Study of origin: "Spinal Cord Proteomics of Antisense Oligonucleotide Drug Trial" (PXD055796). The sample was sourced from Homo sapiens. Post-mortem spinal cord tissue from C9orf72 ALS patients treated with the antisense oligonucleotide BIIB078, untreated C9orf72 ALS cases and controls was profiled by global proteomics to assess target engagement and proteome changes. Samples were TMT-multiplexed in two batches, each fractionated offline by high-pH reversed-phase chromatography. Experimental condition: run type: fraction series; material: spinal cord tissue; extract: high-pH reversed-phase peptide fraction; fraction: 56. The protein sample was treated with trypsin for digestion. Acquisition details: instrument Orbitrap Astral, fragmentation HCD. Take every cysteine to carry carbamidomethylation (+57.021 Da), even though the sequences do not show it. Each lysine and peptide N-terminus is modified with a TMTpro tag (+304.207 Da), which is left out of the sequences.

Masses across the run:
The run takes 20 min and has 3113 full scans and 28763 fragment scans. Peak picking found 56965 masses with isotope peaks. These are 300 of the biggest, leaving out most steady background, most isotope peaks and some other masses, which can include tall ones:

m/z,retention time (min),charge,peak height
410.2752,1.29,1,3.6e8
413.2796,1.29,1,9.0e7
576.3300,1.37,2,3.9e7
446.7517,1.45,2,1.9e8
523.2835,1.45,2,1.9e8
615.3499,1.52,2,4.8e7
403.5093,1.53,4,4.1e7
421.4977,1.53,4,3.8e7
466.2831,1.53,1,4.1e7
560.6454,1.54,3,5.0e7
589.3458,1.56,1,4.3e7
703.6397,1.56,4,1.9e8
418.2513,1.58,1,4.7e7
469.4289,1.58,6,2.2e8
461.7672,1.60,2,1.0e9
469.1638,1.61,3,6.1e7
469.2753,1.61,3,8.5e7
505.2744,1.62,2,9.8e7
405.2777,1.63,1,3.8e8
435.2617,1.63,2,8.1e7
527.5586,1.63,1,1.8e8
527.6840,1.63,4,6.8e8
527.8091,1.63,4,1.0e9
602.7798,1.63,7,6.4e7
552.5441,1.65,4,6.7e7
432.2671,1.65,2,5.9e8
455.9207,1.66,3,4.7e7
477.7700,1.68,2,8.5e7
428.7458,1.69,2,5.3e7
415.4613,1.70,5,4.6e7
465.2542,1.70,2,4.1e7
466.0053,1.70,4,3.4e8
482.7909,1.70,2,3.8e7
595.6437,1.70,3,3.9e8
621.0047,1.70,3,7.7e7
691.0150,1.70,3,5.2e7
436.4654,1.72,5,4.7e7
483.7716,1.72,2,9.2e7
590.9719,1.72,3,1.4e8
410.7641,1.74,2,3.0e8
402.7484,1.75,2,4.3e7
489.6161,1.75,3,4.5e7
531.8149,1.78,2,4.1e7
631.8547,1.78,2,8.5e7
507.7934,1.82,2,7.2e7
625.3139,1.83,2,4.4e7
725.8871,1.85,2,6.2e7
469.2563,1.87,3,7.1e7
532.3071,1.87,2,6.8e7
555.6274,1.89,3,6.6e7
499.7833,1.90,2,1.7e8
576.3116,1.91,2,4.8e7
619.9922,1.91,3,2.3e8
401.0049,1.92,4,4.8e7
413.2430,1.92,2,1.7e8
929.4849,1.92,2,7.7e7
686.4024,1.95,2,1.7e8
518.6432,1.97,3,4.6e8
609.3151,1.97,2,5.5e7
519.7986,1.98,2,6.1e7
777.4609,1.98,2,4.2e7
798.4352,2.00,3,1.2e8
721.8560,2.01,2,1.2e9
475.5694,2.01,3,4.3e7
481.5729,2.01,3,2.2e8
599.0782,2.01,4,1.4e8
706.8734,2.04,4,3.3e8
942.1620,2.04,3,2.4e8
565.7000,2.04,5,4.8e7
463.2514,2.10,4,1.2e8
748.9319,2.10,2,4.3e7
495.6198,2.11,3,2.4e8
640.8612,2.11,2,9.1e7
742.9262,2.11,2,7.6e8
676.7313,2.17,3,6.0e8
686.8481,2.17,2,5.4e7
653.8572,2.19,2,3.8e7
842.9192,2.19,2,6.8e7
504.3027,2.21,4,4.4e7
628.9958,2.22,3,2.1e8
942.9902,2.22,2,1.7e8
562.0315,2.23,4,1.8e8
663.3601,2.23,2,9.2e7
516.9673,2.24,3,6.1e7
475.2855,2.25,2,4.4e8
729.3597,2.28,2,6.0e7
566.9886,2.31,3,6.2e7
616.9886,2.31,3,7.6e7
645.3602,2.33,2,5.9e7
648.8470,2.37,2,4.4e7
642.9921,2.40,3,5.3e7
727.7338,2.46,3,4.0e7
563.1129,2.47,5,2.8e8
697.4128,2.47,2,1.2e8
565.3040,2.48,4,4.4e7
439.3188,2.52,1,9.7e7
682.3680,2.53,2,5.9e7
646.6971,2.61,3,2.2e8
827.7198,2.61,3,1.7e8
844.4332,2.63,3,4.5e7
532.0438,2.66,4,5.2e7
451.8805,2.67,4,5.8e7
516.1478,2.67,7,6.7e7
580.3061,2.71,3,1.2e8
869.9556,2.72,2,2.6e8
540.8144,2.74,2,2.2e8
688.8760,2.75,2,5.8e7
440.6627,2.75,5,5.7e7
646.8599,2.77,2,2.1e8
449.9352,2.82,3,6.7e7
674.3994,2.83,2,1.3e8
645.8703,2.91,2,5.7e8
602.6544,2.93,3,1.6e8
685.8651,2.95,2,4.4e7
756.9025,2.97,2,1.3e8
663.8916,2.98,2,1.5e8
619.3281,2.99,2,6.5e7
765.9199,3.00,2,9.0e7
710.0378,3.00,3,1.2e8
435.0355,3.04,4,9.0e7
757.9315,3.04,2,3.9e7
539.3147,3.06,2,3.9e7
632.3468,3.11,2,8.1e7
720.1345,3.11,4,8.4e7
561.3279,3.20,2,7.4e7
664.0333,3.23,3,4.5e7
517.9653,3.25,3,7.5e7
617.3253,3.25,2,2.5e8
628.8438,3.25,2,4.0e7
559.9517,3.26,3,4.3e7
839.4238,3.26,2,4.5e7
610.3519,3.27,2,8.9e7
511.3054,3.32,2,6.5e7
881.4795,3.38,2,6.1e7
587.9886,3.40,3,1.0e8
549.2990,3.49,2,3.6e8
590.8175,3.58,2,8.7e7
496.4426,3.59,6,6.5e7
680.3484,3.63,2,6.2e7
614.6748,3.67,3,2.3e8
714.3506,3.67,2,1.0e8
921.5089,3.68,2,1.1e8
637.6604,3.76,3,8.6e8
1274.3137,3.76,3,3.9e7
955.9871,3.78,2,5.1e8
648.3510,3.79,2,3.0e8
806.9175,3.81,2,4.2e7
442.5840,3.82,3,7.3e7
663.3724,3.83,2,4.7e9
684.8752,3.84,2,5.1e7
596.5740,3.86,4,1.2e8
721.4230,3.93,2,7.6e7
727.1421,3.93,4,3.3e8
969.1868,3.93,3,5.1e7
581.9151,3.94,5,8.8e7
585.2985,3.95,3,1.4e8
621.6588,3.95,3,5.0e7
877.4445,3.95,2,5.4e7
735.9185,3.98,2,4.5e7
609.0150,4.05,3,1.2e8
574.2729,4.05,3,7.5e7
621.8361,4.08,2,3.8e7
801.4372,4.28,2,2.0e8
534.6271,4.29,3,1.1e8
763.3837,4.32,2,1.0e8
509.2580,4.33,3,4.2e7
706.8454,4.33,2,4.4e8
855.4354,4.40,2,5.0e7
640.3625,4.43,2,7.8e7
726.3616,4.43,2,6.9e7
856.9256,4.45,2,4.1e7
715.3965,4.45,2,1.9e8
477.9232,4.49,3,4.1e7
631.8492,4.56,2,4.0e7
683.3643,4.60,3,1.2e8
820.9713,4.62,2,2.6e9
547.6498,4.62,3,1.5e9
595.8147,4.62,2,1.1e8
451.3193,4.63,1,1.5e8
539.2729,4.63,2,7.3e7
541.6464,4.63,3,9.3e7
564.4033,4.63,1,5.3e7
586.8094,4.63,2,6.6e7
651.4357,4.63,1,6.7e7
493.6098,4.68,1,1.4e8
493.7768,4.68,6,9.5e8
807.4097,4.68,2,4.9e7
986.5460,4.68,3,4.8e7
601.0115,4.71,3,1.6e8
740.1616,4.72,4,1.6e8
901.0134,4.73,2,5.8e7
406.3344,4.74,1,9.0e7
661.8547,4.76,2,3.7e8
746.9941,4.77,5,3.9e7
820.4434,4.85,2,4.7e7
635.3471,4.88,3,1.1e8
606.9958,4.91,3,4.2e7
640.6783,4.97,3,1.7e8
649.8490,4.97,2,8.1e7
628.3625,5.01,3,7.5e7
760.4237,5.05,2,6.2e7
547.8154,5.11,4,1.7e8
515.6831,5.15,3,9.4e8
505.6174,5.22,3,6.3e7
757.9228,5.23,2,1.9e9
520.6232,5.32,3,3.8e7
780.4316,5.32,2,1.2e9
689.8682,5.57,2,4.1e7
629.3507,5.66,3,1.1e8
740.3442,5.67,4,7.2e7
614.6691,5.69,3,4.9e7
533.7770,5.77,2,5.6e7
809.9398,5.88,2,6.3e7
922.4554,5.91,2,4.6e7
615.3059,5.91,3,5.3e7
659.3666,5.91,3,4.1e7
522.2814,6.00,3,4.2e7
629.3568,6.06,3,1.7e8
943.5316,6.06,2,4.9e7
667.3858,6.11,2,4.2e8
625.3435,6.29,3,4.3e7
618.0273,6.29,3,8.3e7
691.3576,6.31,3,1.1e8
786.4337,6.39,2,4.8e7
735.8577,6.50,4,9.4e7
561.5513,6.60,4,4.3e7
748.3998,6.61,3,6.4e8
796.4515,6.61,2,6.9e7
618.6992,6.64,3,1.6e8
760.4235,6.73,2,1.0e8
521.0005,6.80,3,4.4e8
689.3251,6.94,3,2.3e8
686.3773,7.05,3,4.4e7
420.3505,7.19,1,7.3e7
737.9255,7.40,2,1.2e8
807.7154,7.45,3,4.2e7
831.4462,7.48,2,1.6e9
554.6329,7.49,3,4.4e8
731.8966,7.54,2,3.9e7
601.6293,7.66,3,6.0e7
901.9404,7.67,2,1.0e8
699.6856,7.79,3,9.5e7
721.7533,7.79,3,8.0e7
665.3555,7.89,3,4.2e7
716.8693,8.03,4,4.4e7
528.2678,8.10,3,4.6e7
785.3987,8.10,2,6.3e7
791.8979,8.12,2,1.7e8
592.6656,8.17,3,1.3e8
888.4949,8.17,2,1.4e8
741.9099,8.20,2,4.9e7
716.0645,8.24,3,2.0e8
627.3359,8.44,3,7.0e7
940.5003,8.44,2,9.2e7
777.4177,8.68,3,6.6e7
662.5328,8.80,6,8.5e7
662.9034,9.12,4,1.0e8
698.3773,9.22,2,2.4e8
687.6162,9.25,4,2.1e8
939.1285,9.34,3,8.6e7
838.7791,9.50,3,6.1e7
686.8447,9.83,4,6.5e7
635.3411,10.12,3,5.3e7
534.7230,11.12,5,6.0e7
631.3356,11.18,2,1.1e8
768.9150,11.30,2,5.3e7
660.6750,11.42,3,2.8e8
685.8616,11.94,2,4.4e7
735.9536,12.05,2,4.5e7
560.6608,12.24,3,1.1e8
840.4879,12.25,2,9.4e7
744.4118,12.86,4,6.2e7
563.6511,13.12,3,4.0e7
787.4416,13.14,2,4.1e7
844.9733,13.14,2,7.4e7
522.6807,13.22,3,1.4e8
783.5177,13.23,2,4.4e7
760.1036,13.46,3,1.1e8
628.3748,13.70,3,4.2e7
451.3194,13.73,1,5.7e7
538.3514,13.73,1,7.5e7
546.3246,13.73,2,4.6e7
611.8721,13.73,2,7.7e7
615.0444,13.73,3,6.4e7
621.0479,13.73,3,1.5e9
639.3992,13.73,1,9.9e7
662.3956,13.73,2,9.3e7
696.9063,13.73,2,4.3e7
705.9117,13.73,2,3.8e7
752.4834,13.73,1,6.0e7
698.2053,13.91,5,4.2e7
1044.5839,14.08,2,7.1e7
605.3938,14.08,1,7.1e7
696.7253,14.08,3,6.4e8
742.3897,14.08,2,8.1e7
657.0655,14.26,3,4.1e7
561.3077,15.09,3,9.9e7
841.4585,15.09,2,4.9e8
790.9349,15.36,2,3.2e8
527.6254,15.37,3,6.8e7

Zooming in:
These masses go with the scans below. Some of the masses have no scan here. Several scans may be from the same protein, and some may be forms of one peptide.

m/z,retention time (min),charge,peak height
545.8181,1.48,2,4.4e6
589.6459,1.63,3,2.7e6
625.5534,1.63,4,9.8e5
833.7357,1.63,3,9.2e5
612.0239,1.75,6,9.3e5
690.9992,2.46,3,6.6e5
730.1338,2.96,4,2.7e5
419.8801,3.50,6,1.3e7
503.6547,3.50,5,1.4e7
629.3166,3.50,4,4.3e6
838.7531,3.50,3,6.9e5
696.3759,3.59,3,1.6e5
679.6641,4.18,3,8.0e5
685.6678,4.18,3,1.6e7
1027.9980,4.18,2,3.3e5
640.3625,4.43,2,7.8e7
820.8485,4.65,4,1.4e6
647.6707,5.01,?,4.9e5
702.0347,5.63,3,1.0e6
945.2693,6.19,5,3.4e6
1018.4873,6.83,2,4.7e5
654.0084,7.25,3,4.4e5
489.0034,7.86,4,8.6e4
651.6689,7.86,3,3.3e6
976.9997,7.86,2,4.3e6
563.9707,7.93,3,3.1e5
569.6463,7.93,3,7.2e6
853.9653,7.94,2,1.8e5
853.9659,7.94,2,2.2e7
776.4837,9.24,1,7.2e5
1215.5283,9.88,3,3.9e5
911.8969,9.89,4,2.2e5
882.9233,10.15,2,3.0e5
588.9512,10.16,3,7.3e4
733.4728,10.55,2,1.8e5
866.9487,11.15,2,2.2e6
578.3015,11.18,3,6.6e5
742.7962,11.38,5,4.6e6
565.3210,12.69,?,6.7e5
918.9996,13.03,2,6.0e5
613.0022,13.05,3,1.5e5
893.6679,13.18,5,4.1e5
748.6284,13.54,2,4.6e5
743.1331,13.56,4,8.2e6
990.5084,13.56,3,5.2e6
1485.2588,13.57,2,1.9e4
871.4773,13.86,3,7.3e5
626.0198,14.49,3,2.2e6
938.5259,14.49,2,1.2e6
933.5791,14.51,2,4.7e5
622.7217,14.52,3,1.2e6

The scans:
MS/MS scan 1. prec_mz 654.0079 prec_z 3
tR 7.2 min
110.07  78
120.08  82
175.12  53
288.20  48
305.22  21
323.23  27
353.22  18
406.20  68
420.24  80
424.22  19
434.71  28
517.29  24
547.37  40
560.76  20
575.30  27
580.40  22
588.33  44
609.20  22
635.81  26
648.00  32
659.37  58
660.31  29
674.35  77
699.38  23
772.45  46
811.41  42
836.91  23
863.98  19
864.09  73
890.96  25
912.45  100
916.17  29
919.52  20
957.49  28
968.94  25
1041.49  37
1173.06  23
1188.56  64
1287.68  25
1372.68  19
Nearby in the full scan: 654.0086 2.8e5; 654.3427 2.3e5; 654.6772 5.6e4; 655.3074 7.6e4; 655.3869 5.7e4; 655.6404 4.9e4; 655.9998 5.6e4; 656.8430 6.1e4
Peptide candidates:
- DPAALFETHGAEEIR (prob. 0.99)
Source protein: Conserved oligomeric Golgi complex subunit 1 (COG1, Q8WTW3)
Peak annotations: y8 = 912.45; F immonium = 120.08; b1 = 420.24; H immonium = 110.07; y6 = 674.35; y7++ = 406.20; y10 = 1188.56; b4 = 659.37; y1 = 175.12; y2 = 288.20; b5 = 772.45; b3 = 588.33; y7 = 811.41; y9 = 1041.49; precursor-H2O+++ = 648.00; b2 = 517.29; b13++ = 836.91; b6 = 919.52; y12 = 1372.68; internal PAAL = 353.22

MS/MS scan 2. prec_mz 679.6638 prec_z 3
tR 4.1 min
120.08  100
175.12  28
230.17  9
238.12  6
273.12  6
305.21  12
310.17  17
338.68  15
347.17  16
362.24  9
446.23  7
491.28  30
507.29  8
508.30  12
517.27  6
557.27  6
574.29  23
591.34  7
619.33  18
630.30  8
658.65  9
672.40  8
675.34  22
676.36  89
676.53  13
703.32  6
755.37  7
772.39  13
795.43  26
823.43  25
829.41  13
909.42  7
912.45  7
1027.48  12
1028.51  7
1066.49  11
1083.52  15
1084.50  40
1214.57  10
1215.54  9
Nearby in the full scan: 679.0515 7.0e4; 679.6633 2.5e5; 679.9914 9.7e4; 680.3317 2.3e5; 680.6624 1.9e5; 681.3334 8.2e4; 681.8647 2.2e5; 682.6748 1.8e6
Peptide candidates:
- GEQGFMGNT(-h2o)GPTGAVGDR (prob. 0.90)
Source protein: Collagen alpha-2(IV) chain (COL4A2, P08572)
Peak annotations: F immonium = 120.08; b4 = 676.36; b2 = 491.28; y1 = 175.12; a5 = 795.43; b5 = 823.43; y6 = 574.29; y7 = 675.34; b3 = 619.33; y3 = 347.17; y12 = 1083.52; y9 = 829.41; y8 = 772.39; cleaved tag = 305.21; y12-NH3 = 1066.49; y13 = 1214.57; b1 = 362.24; a3 = 591.34; y4 = 446.23; y10 = 912.45; y8-NH3 = 755.37; internal T(-h2o)GP = 238.12; y6-NH3 = 557.27; y5 = 517.27; y2-NH3 = 273.12

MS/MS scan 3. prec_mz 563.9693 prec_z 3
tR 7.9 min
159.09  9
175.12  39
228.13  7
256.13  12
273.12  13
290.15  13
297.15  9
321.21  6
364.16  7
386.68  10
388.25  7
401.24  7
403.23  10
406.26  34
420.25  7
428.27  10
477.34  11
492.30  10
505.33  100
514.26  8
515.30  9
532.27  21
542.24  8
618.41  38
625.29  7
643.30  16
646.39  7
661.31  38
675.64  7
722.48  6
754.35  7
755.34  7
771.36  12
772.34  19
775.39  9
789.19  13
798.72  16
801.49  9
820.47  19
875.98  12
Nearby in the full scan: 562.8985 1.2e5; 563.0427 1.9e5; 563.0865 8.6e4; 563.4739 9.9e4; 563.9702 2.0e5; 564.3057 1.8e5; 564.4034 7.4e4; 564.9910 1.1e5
Peptide candidates:
- TVLSN(-nh3)VQEELDR (prob. 0.65)
- TVLSNVQ(-nh3)EELDR (prob. 0.10)
The doubt is over which residue is modified.
Source protein: Cytoplasmic dynein 1 light intermediate chain 2 (DYNC1LI2, O43237), if the peptide is right
Peak annotations (best match): b2 = 505.33; y1 = 175.12; y5 = 661.31; b3 = 618.41; b1 = 406.26; y4 = 532.27; y6-NH3 = 772.34; y5-H2O = 643.30; y2 = 290.15; y2-NH3 = 273.12; y6-H2O = 771.36; a2 = 477.34; y3 = 403.23; y6-NH3++ = 386.68; y4-H2O = 514.26; internal VQ = 228.13

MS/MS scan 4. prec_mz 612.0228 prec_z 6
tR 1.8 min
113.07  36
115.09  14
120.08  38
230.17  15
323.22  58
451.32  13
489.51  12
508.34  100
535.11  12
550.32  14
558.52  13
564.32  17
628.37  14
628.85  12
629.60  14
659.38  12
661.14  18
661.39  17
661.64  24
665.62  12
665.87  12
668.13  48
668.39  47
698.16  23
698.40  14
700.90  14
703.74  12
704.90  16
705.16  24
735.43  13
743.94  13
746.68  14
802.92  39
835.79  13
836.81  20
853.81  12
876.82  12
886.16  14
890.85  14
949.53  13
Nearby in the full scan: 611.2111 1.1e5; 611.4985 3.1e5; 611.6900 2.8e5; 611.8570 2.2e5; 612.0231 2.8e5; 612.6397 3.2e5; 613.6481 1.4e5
Peptide candidates: no confident match

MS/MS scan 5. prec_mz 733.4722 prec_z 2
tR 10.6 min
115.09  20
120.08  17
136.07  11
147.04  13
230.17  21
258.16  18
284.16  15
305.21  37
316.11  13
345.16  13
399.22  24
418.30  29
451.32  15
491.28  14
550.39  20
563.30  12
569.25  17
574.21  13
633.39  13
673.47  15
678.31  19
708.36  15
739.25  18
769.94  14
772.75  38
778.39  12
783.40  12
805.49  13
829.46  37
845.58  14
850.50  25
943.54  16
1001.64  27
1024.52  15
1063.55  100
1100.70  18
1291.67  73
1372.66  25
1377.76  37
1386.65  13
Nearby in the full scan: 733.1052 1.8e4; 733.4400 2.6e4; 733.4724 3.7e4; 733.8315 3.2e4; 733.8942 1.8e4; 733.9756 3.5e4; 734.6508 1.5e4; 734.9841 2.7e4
Peptide candidates:
- IGVVGWVK (prob. 0.75)
Source protein: Acylphosphatase-2 (ACYP2, P14621), if the peptide is right
Peak annotations: cleaved tag = 305.21; b1 = 418.30; y2 = 550.39; y1 = 451.32; b4 = 673.47

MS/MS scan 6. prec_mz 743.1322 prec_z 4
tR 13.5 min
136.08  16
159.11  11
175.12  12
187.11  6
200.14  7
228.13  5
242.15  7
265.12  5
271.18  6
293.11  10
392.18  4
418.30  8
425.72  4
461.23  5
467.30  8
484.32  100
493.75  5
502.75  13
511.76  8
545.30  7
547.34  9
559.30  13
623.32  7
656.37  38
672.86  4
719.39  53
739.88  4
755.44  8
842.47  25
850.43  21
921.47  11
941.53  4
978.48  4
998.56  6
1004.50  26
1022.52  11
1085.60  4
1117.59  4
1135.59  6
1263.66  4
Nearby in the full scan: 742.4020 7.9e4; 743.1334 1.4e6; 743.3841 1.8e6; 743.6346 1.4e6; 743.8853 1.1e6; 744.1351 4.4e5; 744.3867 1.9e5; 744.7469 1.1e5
Peptide candidates:
- LEGDMATIQVYEETSGVSVGDPVLR (prob. 0.99)
Source protein: V-type proton ATPase catalytic subunit A (ATP6V1A, P38606)
Peak annotations: y4 = 484.32; b4 = 719.39; y6 = 656.37; b7-H2O = 1004.50; y8 = 842.47; b5 = 850.43; Y immonium = 136.08; y1 = 175.12; internal VS-CO = 159.11; b7 = 1022.52; b6 = 921.47; internal YE = 293.11; b2 = 547.34; b1 = 418.30; y4-NH3 = 467.30; y7 = 755.44; internal IQ = 242.15; internal QV-CO = 200.14; b8 = 1135.59; y10 = 998.56; internal VS = 187.11; y2-NH3 = 271.18; internal YE-CO = 265.12; internal QV = 228.13; b9 = 1263.66; y9 = 941.53; y11 = 1085.60; internal VYE = 392.18; b8-H2O = 1117.59

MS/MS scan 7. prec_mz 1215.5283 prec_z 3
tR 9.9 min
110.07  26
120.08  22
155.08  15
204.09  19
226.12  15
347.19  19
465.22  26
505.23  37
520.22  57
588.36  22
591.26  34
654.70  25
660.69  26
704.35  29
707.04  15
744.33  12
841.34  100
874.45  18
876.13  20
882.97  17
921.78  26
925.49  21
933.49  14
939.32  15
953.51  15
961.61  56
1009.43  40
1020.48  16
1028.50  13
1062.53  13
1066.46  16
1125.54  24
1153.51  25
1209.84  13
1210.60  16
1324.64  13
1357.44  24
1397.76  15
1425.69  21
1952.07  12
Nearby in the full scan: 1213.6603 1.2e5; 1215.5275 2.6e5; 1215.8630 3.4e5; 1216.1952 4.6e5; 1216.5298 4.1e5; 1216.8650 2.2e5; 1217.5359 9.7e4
Peptide candidates:
- CTCDPAGSQNEGICDSYTDFSTGLIAGQCR (prob. 0.90)
Source protein: Laminin subunit beta-1 (LAMB1, P07942)
Peak annotations: b4 = 841.34; y4 = 520.22; b6 = 1009.43; y5 = 591.26; y6 = 704.35; b8 = 1153.51; F immonium = 120.08; y13 = 1425.69; y8 = 874.45; b7 = 1066.46; internal PAG = 226.12; precursor-NH3+++ = 1209.84; y12 = 1324.64; y10 = 1062.53

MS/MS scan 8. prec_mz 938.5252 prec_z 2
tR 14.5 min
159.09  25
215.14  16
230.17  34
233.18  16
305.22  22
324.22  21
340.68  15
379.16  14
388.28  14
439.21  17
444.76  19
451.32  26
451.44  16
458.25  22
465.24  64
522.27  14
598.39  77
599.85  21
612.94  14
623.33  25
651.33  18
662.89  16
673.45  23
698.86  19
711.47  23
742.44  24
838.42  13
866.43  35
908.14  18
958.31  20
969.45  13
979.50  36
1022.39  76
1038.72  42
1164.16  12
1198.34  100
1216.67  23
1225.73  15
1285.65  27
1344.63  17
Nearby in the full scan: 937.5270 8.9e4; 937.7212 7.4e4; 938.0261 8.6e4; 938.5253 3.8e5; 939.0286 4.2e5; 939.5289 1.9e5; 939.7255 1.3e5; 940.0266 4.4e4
Peptide candidates:
- CWAGSLWLFK (prob. 0.99)
Source protein: Methylosome protein WDR77 (WDR77, Q9BQA1)
Peak annotations: y2 = 598.39; b1 = 465.24; b6 = 979.50; b5 = 866.43; y1 = 451.32; a2 = 623.33; W immonium = 159.09; y3 = 711.47; cleaved tag = 305.22; b2 = 651.33; y8 = 1225.73; a5 = 838.42

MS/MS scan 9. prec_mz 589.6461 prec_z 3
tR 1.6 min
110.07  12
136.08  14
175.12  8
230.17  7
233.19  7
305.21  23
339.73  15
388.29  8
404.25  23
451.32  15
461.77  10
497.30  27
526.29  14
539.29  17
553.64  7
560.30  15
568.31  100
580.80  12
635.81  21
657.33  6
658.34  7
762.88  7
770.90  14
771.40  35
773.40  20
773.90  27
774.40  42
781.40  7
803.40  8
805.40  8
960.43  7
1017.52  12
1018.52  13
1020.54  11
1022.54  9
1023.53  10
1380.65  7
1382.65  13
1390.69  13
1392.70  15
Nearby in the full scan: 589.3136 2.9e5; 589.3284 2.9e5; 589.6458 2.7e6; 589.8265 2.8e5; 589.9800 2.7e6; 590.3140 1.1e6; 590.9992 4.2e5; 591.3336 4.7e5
Peptide candidates:
- M(ox)YTEDEARK (prob. 0.99)
Source protein: Acylphosphatase-2 (ACYP2, P14621)
Peak annotations: precursor-CH4SO+++ = 568.31; y4++ = 404.25; cleaved tag = 305.21; y3++ = 339.73; y1 = 451.32; y6++ = 526.29; Y immonium = 136.08; y5++ = 461.77; b5 = 960.43; y8++ = 658.34; b4-CH4SO = 781.40

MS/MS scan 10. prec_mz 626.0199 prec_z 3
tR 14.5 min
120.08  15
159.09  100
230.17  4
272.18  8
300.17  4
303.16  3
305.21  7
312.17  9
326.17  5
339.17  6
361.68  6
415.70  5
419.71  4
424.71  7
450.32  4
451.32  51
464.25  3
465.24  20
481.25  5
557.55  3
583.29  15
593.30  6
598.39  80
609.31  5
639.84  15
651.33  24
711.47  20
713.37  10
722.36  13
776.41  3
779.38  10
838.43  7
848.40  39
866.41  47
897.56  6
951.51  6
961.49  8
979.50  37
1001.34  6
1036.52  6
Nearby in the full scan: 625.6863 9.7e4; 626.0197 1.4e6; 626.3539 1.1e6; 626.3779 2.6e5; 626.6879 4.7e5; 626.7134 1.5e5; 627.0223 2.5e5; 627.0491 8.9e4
The same neutral mass as scan 8, in a different charge state and at about the same time. The peaks in common include scan 8's b1, b2, b5, b6, y1, y2 and y3.
Peptide candidates:
- CWAGSLWLFK (prob. 0.99)
Source protein: Methylosome protein WDR77 (WDR77, Q9BQA1)
Peak annotations: W immonium = 159.09; y2 = 598.39; y1 = 451.32; b5 = 866.41; b5-H2O = 848.40; b6 = 979.50; b2 = 651.33; b1 = 465.24; y3 = 711.47; F immonium = 120.08; b3 = 722.36; b4 = 779.38; internal LW-CO = 272.18; b6-H2O = 961.49; cleaved tag = 305.21; a5 = 838.43; a6 = 951.51; y4 = 897.56; internal LW = 300.17

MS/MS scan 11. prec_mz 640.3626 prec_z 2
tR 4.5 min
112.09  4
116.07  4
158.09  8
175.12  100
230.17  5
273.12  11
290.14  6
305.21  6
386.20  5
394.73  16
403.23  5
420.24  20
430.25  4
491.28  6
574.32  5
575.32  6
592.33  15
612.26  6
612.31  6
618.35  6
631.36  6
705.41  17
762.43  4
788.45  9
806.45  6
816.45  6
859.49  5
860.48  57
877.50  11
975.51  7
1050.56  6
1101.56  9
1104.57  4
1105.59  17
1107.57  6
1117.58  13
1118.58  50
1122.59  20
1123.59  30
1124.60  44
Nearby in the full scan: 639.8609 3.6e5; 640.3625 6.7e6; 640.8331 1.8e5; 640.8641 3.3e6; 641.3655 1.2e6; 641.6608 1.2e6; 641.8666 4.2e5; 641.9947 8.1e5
Peptide candidates:
- DATLTALDR (prob. 0.99)
Source protein: Trifunctional enzyme subunit alpha, mitochondrial (HADHA, P40939)
Peak annotations: y1 = 175.12; y8 = 860.48; b1 = 420.24; b4 = 705.41; b8 = 1105.59; b3 = 592.33; y2-NH3 = 273.12; b6 = 877.50; b5-H2O = 788.45; y1-NH3 = 158.09; precursor-H2O++ = 631.36; b5 = 806.45; b2 = 491.28; y2 = 290.14; cleaved tag = 305.21; y5 = 575.32; b6-H2O = 859.49; b3-H2O = 574.32; y3 = 403.23; y3-NH3 = 386.20; R-NH3 immonium = 112.09

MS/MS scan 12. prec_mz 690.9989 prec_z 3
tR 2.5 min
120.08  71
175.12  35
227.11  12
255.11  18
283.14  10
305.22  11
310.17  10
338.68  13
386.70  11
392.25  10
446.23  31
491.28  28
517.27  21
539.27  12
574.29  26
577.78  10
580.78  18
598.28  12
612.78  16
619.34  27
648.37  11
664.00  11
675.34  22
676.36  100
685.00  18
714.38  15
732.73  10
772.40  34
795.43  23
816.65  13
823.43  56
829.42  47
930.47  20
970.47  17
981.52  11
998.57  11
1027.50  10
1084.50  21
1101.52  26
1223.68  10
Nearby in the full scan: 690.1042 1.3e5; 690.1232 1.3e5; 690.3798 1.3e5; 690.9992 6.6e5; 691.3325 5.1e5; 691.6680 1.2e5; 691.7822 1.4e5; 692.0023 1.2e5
Against scan 2, the neutral mass is about 34.01 Da heavier. The peaks in common include scan 2's b5, y1, y4, y5, y6, y7, y8 and y9.
Peptide candidates:
- GEQGFM(ox)GNTGPTGAVGDR (prob. 0.99)
Source protein: Collagen alpha-2(IV) chain (COL4A2, P08572)
Peak annotations: b4 = 676.36; F immonium = 120.08; b5 = 823.43; y9 = 829.42; y1 = 175.12; y8 = 772.40; y4 = 446.23; b2 = 491.28; b3 = 619.34; y12 = 1101.52; y6 = 574.29; a5 = 795.43; y7 = 675.34; y12-NH3 = 1084.50; y5 = 517.27; y10 = 930.47; precursor-H2O+++ = 685.00; b6 = 970.47; y8++ = 386.70

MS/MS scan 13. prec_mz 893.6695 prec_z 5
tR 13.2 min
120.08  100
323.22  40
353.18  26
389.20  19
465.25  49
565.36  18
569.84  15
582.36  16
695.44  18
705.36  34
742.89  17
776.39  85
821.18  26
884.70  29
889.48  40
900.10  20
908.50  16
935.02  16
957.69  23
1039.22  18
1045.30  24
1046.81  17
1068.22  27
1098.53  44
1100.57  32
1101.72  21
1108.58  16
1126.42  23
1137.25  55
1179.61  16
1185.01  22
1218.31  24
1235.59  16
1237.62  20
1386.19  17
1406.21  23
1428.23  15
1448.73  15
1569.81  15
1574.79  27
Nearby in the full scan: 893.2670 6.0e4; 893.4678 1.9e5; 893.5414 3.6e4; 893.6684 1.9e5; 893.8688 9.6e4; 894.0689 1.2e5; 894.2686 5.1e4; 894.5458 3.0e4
Peptide candidates: not identified

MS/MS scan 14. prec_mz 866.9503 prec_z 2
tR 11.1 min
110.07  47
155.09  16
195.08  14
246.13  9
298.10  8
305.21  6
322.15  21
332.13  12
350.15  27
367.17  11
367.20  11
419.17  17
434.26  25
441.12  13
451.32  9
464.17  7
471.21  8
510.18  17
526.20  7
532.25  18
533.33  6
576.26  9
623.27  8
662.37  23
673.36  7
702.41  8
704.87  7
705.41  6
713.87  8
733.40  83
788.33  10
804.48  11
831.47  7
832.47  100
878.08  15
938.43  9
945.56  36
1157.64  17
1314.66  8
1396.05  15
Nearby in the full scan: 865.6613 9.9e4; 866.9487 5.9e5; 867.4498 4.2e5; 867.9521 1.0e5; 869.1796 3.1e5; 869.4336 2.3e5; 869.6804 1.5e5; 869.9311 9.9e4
Peptide candidates:
- EVEAVIPDHCIF (prob. 0.99)
Source protein: Trifunctional enzyme subunit alpha, mitochondrial (HADHA, P40939)
Peak annotations: b5 = 832.47; b4 = 733.40; H immonium = 110.07; b6 = 945.56; internal PDH = 350.15; b1 = 434.26; b3 = 662.37; internal PDHC = 510.18; b8 = 1157.64; a5 = 804.48; y6 = 788.33; y4 = 576.26; internal HC = 298.10; internal DHCI = 526.20; b2 = 533.33; cleaved tag = 305.21

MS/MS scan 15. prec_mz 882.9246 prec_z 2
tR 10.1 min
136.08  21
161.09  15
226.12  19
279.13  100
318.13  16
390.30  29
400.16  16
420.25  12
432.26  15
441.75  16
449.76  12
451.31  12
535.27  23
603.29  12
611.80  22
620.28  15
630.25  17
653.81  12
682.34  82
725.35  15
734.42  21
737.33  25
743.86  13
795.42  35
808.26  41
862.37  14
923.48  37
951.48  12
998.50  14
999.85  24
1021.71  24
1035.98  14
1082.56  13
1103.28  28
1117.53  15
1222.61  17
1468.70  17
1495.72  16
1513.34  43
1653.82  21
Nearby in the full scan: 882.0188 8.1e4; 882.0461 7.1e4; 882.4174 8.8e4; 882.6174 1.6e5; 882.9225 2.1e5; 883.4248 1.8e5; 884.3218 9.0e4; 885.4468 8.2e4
Peptide candidates:
- DDFLQQNGYTPY (prob. 0.99)
Source protein: V-type proton ATPase catalytic subunit A (ATP6V1A, P38606)
Peak annotations: y2 = 279.13; b3 = 682.34; b5 = 923.48; b4 = 795.42; b2 = 535.27; Y immonium = 136.08; b10-H2O = 1468.70; b8 = 1222.61; b1 = 420.25

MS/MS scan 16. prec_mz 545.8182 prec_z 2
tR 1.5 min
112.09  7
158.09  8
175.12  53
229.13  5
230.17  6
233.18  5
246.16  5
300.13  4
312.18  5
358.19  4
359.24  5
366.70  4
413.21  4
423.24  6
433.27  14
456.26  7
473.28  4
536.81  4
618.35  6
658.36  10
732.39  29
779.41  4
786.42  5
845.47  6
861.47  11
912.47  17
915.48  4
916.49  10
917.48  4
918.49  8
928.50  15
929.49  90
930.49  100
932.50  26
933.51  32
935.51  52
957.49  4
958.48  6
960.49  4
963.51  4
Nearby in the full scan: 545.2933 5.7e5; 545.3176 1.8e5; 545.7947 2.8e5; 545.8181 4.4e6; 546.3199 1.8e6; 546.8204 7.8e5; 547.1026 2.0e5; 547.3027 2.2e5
Peptide candidates:
- GAGGGGALAR (prob. 0.90)
Source protein: Latent-transforming growth factor beta-binding protein 3 (LTBP3, Q9NS15)
Peak annotations: y1 = 175.12; b7 = 732.39; b2 = 433.27; y8 = 658.36; y1-NH3 = 158.09; R-NH3 immonium = 112.09; b8 = 845.47; y3 = 359.24; y2-NH3 = 229.13; y2 = 246.16; precursor-H2O++ = 536.81

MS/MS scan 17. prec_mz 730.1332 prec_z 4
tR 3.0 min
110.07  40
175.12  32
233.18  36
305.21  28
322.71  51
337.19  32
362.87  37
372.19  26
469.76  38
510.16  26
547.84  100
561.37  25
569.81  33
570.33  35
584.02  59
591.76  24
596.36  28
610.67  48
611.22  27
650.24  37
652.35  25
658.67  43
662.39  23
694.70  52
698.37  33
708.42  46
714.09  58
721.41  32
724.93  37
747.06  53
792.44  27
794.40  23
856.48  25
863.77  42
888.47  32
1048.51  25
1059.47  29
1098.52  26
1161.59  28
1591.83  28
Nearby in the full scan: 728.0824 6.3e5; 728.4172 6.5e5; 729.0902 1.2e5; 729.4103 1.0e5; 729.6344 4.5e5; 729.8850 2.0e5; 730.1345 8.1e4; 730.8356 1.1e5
Peptide candidates:
- VEEKPPNPM(ox)EGM(ox)TEEQK (prob. 0.90)
Source protein: Chaperone Ric-8A (RIC8A, Q9NPQ8)
Peak annotations: b4++ = 547.84; y3 = 708.42; y5++ = 469.76; b10++ = 888.47; cleaved tag = 305.21; b5++ = 596.36; y2-H2O = 561.37

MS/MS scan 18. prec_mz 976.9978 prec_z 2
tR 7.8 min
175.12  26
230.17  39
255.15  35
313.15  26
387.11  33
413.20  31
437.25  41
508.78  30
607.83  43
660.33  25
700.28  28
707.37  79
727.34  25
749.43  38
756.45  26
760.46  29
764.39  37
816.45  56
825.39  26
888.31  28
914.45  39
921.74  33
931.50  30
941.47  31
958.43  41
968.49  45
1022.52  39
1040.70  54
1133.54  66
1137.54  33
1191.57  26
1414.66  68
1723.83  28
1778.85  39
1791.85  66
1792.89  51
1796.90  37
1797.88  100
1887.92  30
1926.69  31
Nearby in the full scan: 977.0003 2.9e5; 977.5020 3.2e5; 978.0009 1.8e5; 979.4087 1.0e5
Peptide candidates:
- CELLSDDSLAVSSPR (prob. 0.90)
Source protein: Acylamino-acid-releasing enzyme (APEH, P13798)
Peak annotations: b3 = 707.37; y11 = 1133.54; y8 = 816.45; precursor-NH3++ = 968.49; a1 = 437.25; b6 = 1022.52; b14 = 1778.85; y9-NH3 = 914.45; y2-NH3 = 255.15; b7 = 1137.54; y9 = 931.50; y1 = 175.12

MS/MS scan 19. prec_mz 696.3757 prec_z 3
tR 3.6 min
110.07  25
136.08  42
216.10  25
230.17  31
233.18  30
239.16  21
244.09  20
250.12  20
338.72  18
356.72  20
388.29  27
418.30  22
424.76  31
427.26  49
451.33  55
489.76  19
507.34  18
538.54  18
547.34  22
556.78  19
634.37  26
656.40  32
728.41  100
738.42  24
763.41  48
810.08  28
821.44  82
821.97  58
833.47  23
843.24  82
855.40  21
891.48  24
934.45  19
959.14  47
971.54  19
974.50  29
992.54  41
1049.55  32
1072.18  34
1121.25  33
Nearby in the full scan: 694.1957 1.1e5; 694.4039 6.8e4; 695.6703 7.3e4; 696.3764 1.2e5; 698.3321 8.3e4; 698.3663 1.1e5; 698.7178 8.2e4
Peptide candidates:
- LESEQSTSNLNEK (prob. 0.85)
Source protein: Double-strand-break repair protein rad21 homolog (RAD21, O60216)
Peak annotations: y1 = 451.33; b4 = 763.41; b3 = 634.37; b5 = 891.48; b2 = 547.34; b1 = 418.30

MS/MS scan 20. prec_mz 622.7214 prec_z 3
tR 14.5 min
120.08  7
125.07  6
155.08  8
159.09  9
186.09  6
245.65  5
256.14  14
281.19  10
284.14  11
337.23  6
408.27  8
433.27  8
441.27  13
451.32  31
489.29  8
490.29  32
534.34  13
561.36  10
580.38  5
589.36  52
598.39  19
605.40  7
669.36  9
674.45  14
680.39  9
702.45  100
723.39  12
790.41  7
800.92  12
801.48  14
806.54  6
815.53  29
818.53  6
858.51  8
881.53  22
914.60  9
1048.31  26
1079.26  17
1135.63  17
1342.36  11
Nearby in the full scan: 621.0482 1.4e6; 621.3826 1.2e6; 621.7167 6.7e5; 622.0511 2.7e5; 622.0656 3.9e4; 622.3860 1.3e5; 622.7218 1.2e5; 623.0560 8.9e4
Peptide candidates:
- QGVLLVAPWFK (prob. 0.99)
Source protein: Solute carrier family 23 member 2 (SLC23A2, Q9UGH3)
Peak annotations: b4 = 702.45; b3 = 589.36; b2 = 490.29; y1 = 451.32; b5 = 815.53; y4 = 881.53; y2 = 598.39; a4 = 674.45; internal PW-CO = 256.14; y4++ = 441.27; internal PW = 284.14; a3 = 561.36; b6 = 914.60; W immonium = 159.09; b1 = 433.27; F immonium = 120.08; y2-H2O = 580.38

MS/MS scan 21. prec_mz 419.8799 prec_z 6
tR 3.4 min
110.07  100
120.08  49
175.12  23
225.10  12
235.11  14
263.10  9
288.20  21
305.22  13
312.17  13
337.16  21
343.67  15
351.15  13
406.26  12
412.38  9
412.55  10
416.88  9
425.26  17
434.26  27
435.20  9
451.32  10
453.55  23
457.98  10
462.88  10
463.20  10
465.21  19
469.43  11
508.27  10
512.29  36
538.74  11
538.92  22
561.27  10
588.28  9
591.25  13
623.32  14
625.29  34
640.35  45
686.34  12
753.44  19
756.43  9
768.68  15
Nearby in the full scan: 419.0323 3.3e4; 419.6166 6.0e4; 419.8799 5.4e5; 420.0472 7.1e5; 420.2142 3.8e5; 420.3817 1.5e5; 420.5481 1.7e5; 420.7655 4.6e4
Peptide candidates:
- EHDYRDEHLDFIQSHLR (prob. 0.99)
Source protein: Cytoplasmic dynein 1 light intermediate chain 2 (DYNC1LI2, O43237)
Peak annotations: H immonium = 110.07; F immonium = 120.08; y5 = 640.35; y4 = 512.29; b7++ = 625.29; b1 = 434.26; y1 = 175.12; b10+++ = 538.92; y2 = 288.20; y6 = 753.44; y3 = 425.26; b3++ = 343.67; y5-NH3 = 623.32; internal DF-CO = 235.11; y5-NH3++ = 312.17; internal SH = 225.10; a1 = 406.26; b3 = 686.34; b8+++ = 462.88; y8++ = 508.27; precursor-H2O^6 = 416.88; internal DF = 263.10

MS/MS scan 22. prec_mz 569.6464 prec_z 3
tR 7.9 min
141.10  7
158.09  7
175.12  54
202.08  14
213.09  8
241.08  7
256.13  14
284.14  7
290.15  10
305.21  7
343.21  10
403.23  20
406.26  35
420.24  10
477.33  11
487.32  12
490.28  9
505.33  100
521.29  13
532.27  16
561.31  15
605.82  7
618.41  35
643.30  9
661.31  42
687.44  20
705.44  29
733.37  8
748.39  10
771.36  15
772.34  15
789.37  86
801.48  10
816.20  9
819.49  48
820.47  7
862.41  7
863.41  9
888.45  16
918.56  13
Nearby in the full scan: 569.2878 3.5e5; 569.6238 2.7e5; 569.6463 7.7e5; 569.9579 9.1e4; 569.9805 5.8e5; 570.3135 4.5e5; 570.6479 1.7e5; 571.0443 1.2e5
Peptide candidates:
- TVLSNVQEELDR (prob. 0.99)
Source protein: Cytoplasmic dynein 1 light intermediate chain 2 (DYNC1LI2, O43237)
Peak annotations: b2 = 505.33; y6 = 789.37; y1 = 175.12; b5 = 819.49; y5 = 661.31; b3 = 618.41; b1 = 406.26; b4 = 705.44; y3 = 403.23; b4-H2O = 687.44; y4 = 532.27; y7 = 888.45; y6-NH3 = 772.34; y6-H2O = 771.36; internal SN = 202.08; b6 = 918.56; b2-H2O = 487.32; a2 = 477.33; b5-H2O = 801.48; y2 = 290.15; y5-H2O = 643.30; cleaved tag = 305.21; y1-NH3 = 158.09

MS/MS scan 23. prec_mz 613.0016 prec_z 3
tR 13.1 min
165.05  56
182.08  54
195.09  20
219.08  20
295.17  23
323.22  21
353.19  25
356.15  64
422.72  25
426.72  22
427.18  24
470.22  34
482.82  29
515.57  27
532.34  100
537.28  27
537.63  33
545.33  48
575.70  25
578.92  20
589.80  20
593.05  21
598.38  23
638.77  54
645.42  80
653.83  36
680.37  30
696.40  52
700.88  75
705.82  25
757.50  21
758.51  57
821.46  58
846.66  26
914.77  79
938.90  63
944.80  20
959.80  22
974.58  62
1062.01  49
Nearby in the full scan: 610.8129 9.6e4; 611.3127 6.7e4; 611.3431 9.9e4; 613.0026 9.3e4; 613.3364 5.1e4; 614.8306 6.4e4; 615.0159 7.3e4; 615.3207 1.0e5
Peptide candidates:
- QVLLSEPEEAAALY (prob. 0.90)
Source protein: Acylamino-acid-releasing enzyme (APEH, P13798)
Peak annotations: b2 = 532.34; b3 = 645.42; internal EPE = 356.15; b6 = 974.58; b4 = 758.51; y1 = 182.08; internal PEEA = 427.18; y2 = 295.17

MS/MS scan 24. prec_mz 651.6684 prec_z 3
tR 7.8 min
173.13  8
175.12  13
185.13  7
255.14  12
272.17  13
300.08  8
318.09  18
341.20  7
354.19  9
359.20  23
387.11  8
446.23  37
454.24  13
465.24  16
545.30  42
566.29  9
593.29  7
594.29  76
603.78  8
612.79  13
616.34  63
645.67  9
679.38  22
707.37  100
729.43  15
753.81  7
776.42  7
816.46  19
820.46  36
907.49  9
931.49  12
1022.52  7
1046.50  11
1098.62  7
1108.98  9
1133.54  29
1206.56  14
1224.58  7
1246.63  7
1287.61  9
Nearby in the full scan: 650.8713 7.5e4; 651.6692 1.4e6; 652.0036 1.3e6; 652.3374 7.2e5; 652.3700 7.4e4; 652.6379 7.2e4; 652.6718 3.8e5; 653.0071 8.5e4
Same neutral mass as scan 18, at another charge and at about the same time. Shared peaks include that scan's b3, b6, y1, y8, y9 and y11.
Peptide candidates:
- CELLSDDSLAVSSPR (prob. 0.99)
Source protein: Acylamino-acid-releasing enzyme (APEH, P13798)
Peak annotations: b3 = 707.37; b2 = 594.29; y6 = 616.34; y5 = 545.30; y4 = 446.23; b4 = 820.46; y11 = 1133.54; y3 = 359.20; a3 = 679.38; y8 = 816.46; internal SDD = 318.09; b1 = 465.24; y7 = 729.43; b8-H2O = 1206.56; y2 = 272.17; y1 = 175.12; y9 = 931.49; y2-NH3 = 255.14; y10 = 1046.50; precursor-H2O+++ = 645.67; a2 = 566.29; b5 = 907.49; internal SDD-H2O = 300.08; y12 = 1246.63; internal LA = 185.13; b6 = 1022.52; b8 = 1224.58; y3-H2O = 341.20

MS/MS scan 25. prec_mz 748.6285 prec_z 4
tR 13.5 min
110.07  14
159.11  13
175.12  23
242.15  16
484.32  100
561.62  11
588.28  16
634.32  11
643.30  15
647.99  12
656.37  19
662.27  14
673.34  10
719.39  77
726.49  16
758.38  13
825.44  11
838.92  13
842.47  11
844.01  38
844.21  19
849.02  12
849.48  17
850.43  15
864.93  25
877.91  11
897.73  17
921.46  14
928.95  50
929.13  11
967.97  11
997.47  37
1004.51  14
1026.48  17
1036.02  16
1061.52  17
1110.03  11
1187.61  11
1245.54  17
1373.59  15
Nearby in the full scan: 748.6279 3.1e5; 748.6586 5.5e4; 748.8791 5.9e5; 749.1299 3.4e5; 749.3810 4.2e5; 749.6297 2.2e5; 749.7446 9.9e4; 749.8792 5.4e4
Peptide candidates:
- LEGDMATIQVYEETSGVSVGDPVLR, carrying a sodium ion in place of a proton (+21.982 Da) at an undetermined site (prob. 0.40)
Source protein: V-type proton ATPase catalytic subunit A (ATP6V1A, P38606), if the peptide is right
Peak annotations: y4 = 484.32; b4 = 719.39; y17++ = 928.95; y16++ = 864.93; y1 = 175.12; y6 = 656.37; internal IQ = 242.15; y19++ = 1036.02; b5 = 850.43; b7-H2O = 1004.51; b6 = 921.46; y8 = 842.47; y8-NH3 = 825.44

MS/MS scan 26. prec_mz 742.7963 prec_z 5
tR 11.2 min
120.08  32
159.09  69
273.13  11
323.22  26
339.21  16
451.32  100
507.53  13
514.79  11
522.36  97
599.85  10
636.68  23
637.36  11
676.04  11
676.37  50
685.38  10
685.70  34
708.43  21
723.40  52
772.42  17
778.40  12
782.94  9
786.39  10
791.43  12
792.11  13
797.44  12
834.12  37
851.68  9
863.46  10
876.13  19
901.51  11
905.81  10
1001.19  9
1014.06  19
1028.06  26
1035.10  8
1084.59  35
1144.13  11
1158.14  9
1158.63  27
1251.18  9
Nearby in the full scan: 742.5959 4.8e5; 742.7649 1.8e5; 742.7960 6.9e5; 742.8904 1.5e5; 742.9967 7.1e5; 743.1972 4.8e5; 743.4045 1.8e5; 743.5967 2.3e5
Peptide candidates: unassigned

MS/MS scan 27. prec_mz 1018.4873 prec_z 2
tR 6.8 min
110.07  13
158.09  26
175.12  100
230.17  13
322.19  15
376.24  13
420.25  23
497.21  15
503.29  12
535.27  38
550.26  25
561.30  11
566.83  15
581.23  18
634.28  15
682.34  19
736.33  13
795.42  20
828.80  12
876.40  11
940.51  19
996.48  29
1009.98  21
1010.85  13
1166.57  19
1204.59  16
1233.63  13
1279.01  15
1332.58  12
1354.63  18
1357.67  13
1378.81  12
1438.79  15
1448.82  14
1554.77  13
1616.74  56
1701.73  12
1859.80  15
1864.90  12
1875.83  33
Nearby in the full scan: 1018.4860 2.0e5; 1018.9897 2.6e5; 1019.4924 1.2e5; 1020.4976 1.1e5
Relative to scan 15, the neutral mass is about 271.13 Da heavier. Shared peaks include that scan's b1, b2, b3 and b4. Shifted by that mass: scan 15's y2 to 550.26 (y4 here).
Peptide candidates:
- DDFLQQNGYTPYDR (prob. 0.90)
Source protein: V-type proton ATPase catalytic subunit A (ATP6V1A, P38606)
Peak annotations: y1 = 175.12; y13 = 1616.74; b2 = 535.27; y1-NH3 = 158.09; y4 = 550.26; b1 = 420.25; precursor-NH3++ = 1009.98; b4 = 795.42; b3 = 682.34; y11 = 1354.63; b8-H2O = 1204.59; y5-NH3 = 634.28

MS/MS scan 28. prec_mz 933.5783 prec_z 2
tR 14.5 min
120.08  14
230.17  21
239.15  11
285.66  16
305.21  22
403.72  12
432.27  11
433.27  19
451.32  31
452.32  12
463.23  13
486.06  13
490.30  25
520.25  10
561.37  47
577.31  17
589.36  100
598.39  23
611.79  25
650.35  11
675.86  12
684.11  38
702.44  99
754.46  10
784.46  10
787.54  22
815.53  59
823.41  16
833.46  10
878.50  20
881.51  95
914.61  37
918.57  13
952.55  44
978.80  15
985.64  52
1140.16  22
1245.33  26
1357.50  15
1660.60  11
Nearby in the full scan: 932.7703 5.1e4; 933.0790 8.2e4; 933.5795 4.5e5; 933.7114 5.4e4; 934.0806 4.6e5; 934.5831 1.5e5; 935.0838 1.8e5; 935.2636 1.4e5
The same neutral mass as scan 20, in a different charge state and at about the same time. Shared peaks include that scan's b2, b3, b4, b5, b6, y1, y2 and y4.
Peptide candidates:
- QGVLLVAPWFK (prob. 0.99)
Source protein: Solute carrier family 23 member 2 (SLC23A2, Q9UGH3)
Peak annotations: b3 = 589.36; b4 = 702.44; y4 = 881.51; b5 = 815.53; b7 = 985.64; a3 = 561.37; y5 = 952.55; b6 = 914.61; y1 = 451.32; b2 = 490.30; y2 = 598.39; a5 = 787.54; cleaved tag = 305.21; b1 = 433.27; F immonium = 120.08; y3 = 784.46

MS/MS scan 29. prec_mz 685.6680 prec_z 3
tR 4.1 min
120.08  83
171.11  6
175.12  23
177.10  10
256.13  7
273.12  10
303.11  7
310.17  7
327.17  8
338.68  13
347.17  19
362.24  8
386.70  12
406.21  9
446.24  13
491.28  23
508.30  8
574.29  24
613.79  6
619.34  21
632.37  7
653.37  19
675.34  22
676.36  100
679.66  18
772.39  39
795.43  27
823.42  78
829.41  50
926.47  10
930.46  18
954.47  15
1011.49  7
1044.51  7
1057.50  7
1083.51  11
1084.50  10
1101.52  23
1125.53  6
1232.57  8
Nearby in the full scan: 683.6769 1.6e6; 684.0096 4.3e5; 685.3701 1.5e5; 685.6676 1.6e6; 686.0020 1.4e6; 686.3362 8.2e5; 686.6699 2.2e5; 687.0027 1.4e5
Compared with scan 12, the neutral mass is about 15.99 Da lighter. The peaks in common include scan 12's y4, y6, y7, y8, y8++, y9, y10 and y12. Shifted by that mass: scan 12's b6 to 954.47.
Peptide candidates:
- GEQGFMGNTGPTGAVGDR (prob. 0.99)
Source protein: Collagen alpha-2(IV) chain (COL4A2, P08572)
Peak annotations: b4 = 676.36; F immonium = 120.08; b5 = 823.42; y9 = 829.41; y8 = 772.39; a5 = 795.43; y6 = 574.29; y12 = 1101.52; y1 = 175.12; b2 = 491.28; y7 = 675.34; b3 = 619.34; y3 = 347.17; y10 = 930.46; precursor-H2O+++ = 679.66; b6 = 954.47; y4 = 446.24; y8++ = 386.70; y12-H2O = 1083.51; a6 = 926.47; y2-NH3 = 273.12; y12-NH3 = 1084.50; y9-H2O++ = 406.21; y13 = 1232.57; b1 = 362.24; internal PTGA = 327.17; b7 = 1011.49; internal TGP = 256.13; internal MGN = 303.11; y11 = 1044.51; b8 = 1125.53; internal AV = 171.11

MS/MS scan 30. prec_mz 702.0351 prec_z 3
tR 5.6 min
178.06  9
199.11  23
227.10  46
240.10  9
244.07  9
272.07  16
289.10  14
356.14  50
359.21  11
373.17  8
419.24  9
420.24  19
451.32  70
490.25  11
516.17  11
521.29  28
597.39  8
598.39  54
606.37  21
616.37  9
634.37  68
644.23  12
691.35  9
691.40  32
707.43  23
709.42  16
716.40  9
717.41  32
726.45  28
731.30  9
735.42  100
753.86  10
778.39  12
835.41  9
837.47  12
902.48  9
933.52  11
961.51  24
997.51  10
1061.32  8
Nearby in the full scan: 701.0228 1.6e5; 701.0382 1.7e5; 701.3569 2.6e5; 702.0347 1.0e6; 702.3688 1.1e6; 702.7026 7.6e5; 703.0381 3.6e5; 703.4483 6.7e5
Peptide candidates:
- DTLTPEECQQFK (prob. 0.99)
Source protein: Septin-7 (SEPTIN7, Q16181)
Peak annotations: b4 = 735.42; y1 = 451.32; b3 = 634.37; y2 = 598.39; internal PEE = 356.14; internal PE = 227.10; b4-H2O = 717.41; b2 = 521.29; y3 = 726.45; b6 = 961.51; internal TP = 199.11; a4 = 707.43; a3 = 606.37; b1 = 420.24; y3-NH3 = 709.42; internal CQ = 289.10; internal PEECQ = 644.23; y4-NH3 = 837.47; a6 = 933.52; internal PEEC = 516.17; y5-NH3 = 997.51; b3-H2O = 616.37; y4-NH3++ = 419.24

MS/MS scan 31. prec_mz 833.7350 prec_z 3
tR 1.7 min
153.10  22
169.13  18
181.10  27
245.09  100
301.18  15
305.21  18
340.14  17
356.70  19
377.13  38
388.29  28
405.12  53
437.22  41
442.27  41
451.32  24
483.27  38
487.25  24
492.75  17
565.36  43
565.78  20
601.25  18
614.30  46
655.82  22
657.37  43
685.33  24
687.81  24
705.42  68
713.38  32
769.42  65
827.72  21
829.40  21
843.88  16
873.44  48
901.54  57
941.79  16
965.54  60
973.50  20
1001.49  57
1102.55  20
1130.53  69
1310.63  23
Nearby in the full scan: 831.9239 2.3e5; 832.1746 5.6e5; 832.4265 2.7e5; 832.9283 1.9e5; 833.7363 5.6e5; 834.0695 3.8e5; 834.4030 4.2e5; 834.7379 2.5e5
Peptide candidates:
- HSQTDQEPM(ox)CPVGM(ox)NK (prob. 0.99)
Source protein: Collagen alpha-2(IV) chain (COL4A2, P08572)
Peak annotations: internal PM(ox) = 245.09; b7 = 1130.53; y4-CH4SO = 705.42; y4 = 769.42; y6 = 965.54; b6 = 1001.49; y6-CH4SO = 901.54; internal PM(ox)C = 405.12; b5 = 873.44; b8++ = 614.30; y2 = 565.36; b3 = 657.37; b5++ = 437.22; b1 = 442.27; y6++ = 483.27; y1 = 451.32; b9++ = 687.81; y9++ = 685.33; b9-CH4SO = 1310.63; precursor-H2O+++ = 827.72; a7 = 1102.55; a6 = 973.50; b7++ = 565.78; y3++ = 356.70; cleaved tag = 305.21; internal PM(ox)CPV = 601.25

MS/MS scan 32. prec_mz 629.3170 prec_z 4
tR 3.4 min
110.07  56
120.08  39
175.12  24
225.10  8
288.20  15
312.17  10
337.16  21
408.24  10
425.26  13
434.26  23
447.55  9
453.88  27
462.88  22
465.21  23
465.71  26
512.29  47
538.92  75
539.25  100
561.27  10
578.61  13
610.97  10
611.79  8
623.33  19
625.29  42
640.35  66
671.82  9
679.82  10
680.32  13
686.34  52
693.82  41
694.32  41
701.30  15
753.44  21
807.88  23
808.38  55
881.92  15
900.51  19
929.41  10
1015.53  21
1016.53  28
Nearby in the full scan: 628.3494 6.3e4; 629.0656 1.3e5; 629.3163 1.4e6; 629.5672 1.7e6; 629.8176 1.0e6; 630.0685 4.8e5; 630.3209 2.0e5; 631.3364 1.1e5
The same neutral mass as scan 21, at another charge and at about the same time. Shared peaks include that scan's b8+++, b10+++, y1, y2, y3, y4, y5 and y6.
Peptide candidates:
- EHDYRDEHLDFIQSHLR (prob. 0.99)
Source protein: Cytoplasmic dynein 1 light intermediate chain 2 (DYNC1LI2, O43237)
Peak annotations: b10+++ isotope = 539.25; b10+++ = 538.92; y5 = 640.35; H immonium = 110.07; b3 = 686.34; y4 = 512.29; b7++ = 625.29; b8++ isotope = 694.32; b8++ = 693.82; F immonium = 120.08; y1 = 175.12; b10++ = 807.88; b1 = 434.26; b8+++ = 462.88; y6 = 753.44; y8 = 1015.53; y7 = 900.51; y5-NH3 = 623.33; y2 = 288.20; y3 = 425.26; y3-NH3 = 408.24; y5-NH3++ = 312.17; internal SH = 225.10

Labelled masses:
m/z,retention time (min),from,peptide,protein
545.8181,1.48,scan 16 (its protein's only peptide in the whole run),GAGGGGALAR,LTBP3 (rests on one peptide)
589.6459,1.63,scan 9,M(ox)YTEDEARK,ACYP2
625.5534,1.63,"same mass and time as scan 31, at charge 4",HSQTDQEPM(ox)CPVGM(ox)NK,COL4A2
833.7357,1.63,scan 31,HSQTDQEPM(ox)CPVGM(ox)NK,COL4A2
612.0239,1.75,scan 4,unknown,-
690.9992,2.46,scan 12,GEQGFM(ox)GNTGPTGAVGDR,COL4A2
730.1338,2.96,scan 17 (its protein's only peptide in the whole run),VEEKPPNPM(ox)EGM(ox)TEEQK,RIC8A (rests on one peptide)
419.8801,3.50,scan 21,EHDYRDEHLDFIQSHLR,DYNC1LI2
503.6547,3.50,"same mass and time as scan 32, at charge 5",EHDYRDEHLDFIQSHLR,DYNC1LI2
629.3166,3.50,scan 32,EHDYRDEHLDFIQSHLR,DYNC1LI2
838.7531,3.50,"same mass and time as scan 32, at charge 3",EHDYRDEHLDFIQSHLR,DYNC1LI2
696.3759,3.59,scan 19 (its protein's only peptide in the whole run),LESEQSTSNLNEK,RAD21 (rests on one peptide)
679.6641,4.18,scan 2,GEQGFMGNT(-h2o)GPTGAVGDR,COL4A2
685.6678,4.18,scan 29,GEQGFMGNTGPTGAVGDR,COL4A2
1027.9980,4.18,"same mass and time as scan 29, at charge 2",GEQGFMGNTGPTGAVGDR,COL4A2
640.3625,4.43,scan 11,DATLTALDR,HADHA
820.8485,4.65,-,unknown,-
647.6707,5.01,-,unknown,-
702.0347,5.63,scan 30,DTLTPEECQQFK,SEPTIN7
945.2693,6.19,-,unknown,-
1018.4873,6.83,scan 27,DDFLQQNGYTPYDR,ATP6V1A
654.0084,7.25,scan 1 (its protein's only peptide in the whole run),DPAALFETHGAEEIR,COG1 (rests on one peptide)
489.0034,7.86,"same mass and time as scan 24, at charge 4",CELLSDDSLAVSSPR,APEH
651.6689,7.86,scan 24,CELLSDDSLAVSSPR,APEH
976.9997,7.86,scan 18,CELLSDDSLAVSSPR,APEH
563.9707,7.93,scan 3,TVLSN(-nh3)VQEELDR (uncertain),"DYNC1LI2, if the peptide is right"
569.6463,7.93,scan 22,TVLSNVQEELDR,DYNC1LI2
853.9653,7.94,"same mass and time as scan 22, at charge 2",TVLSNVQEELDR,DYNC1LI2
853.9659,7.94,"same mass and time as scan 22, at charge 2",TVLSNVQEELDR,DYNC1LI2
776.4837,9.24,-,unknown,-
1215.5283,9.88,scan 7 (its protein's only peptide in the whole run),CTCDPAGSQNEGICDSYTDFSTGLIAGQCR,LAMB1 (rests on one peptide)
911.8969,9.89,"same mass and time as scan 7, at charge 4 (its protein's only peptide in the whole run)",CTCDPAGSQNEGICDSYTDFSTGLIAGQCR,LAMB1 (rests on one peptide)
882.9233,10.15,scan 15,DDFLQQNGYTPY,ATP6V1A
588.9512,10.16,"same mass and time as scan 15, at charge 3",DDFLQQNGYTPY,ATP6V1A
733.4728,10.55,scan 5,IGVVGWVK (uncertain),"ACYP2, if the peptide is right"
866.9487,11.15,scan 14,EVEAVIPDHCIF,HADHA
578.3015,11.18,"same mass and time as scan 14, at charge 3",EVEAVIPDHCIF,HADHA
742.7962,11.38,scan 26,unknown,-
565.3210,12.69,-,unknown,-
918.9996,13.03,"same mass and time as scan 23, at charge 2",QVLLSEPEEAAALY,APEH
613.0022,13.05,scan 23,QVLLSEPEEAAALY,APEH
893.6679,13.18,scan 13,unknown,-
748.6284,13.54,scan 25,LEGDMATIQVYEETSGVSVGDPVLR with a sodium ion in place of a proton (+21.982 Da) (unlocalised) (only a guess),"ATP6V1A, if the peptide is right"
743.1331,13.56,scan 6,LEGDMATIQVYEETSGVSVGDPVLR,ATP6V1A
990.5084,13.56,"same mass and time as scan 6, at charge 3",LEGDMATIQVYEETSGVSVGDPVLR,ATP6V1A
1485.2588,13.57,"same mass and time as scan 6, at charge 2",LEGDMATIQVYEETSGVSVGDPVLR,ATP6V1A
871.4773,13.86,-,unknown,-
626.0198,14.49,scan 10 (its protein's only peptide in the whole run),CWAGSLWLFK,WDR77 (rests on one peptide)
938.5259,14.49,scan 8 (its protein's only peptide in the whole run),CWAGSLWLFK,WDR77 (rests on one peptide)
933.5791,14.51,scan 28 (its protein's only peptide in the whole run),QGVLLVAPWFK,SLC23A2 (rests on one peptide)
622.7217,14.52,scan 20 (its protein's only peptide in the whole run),QGVLLVAPWFK,SLC23A2 (rests on one peptide)

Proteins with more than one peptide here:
- Scans 2, 12, 29 and 31: 2 peptides of Collagen alpha-2(IV) chain (COL4A2, P08572). These scans cover residues 1350-1367 and 1495-1510 of its 1712 residues.
- Scans 6, 15 and 27: 3 peptides of V-type proton ATPase catalytic subunit A (ATP6V1A, P38606). These scans cover residues 57-81 and 517-530 of its 617 residues. Scan 25 may belong here too.
- Scans 11 and 14: 2 peptides of Trifunctional enzyme subunit alpha, mitochondrial (HADHA, P40939). These scans cover residues 391-399 and 461-472 of its 763 residues.
- Scans 18, 23 and 24: 2 peptides of Acylamino-acid-releasing enzyme (APEH, P13798). These scans cover residues 4-17 and 292-306 of its 732 residues.
- Scans 21, 22 and 32: 2 peptides of Cytoplasmic dynein 1 light intermediate chain 2 (DYNC1LI2, O43237). These scans cover residues 243-259 and 463-474 of its 492 residues. Scan 3 may belong here too.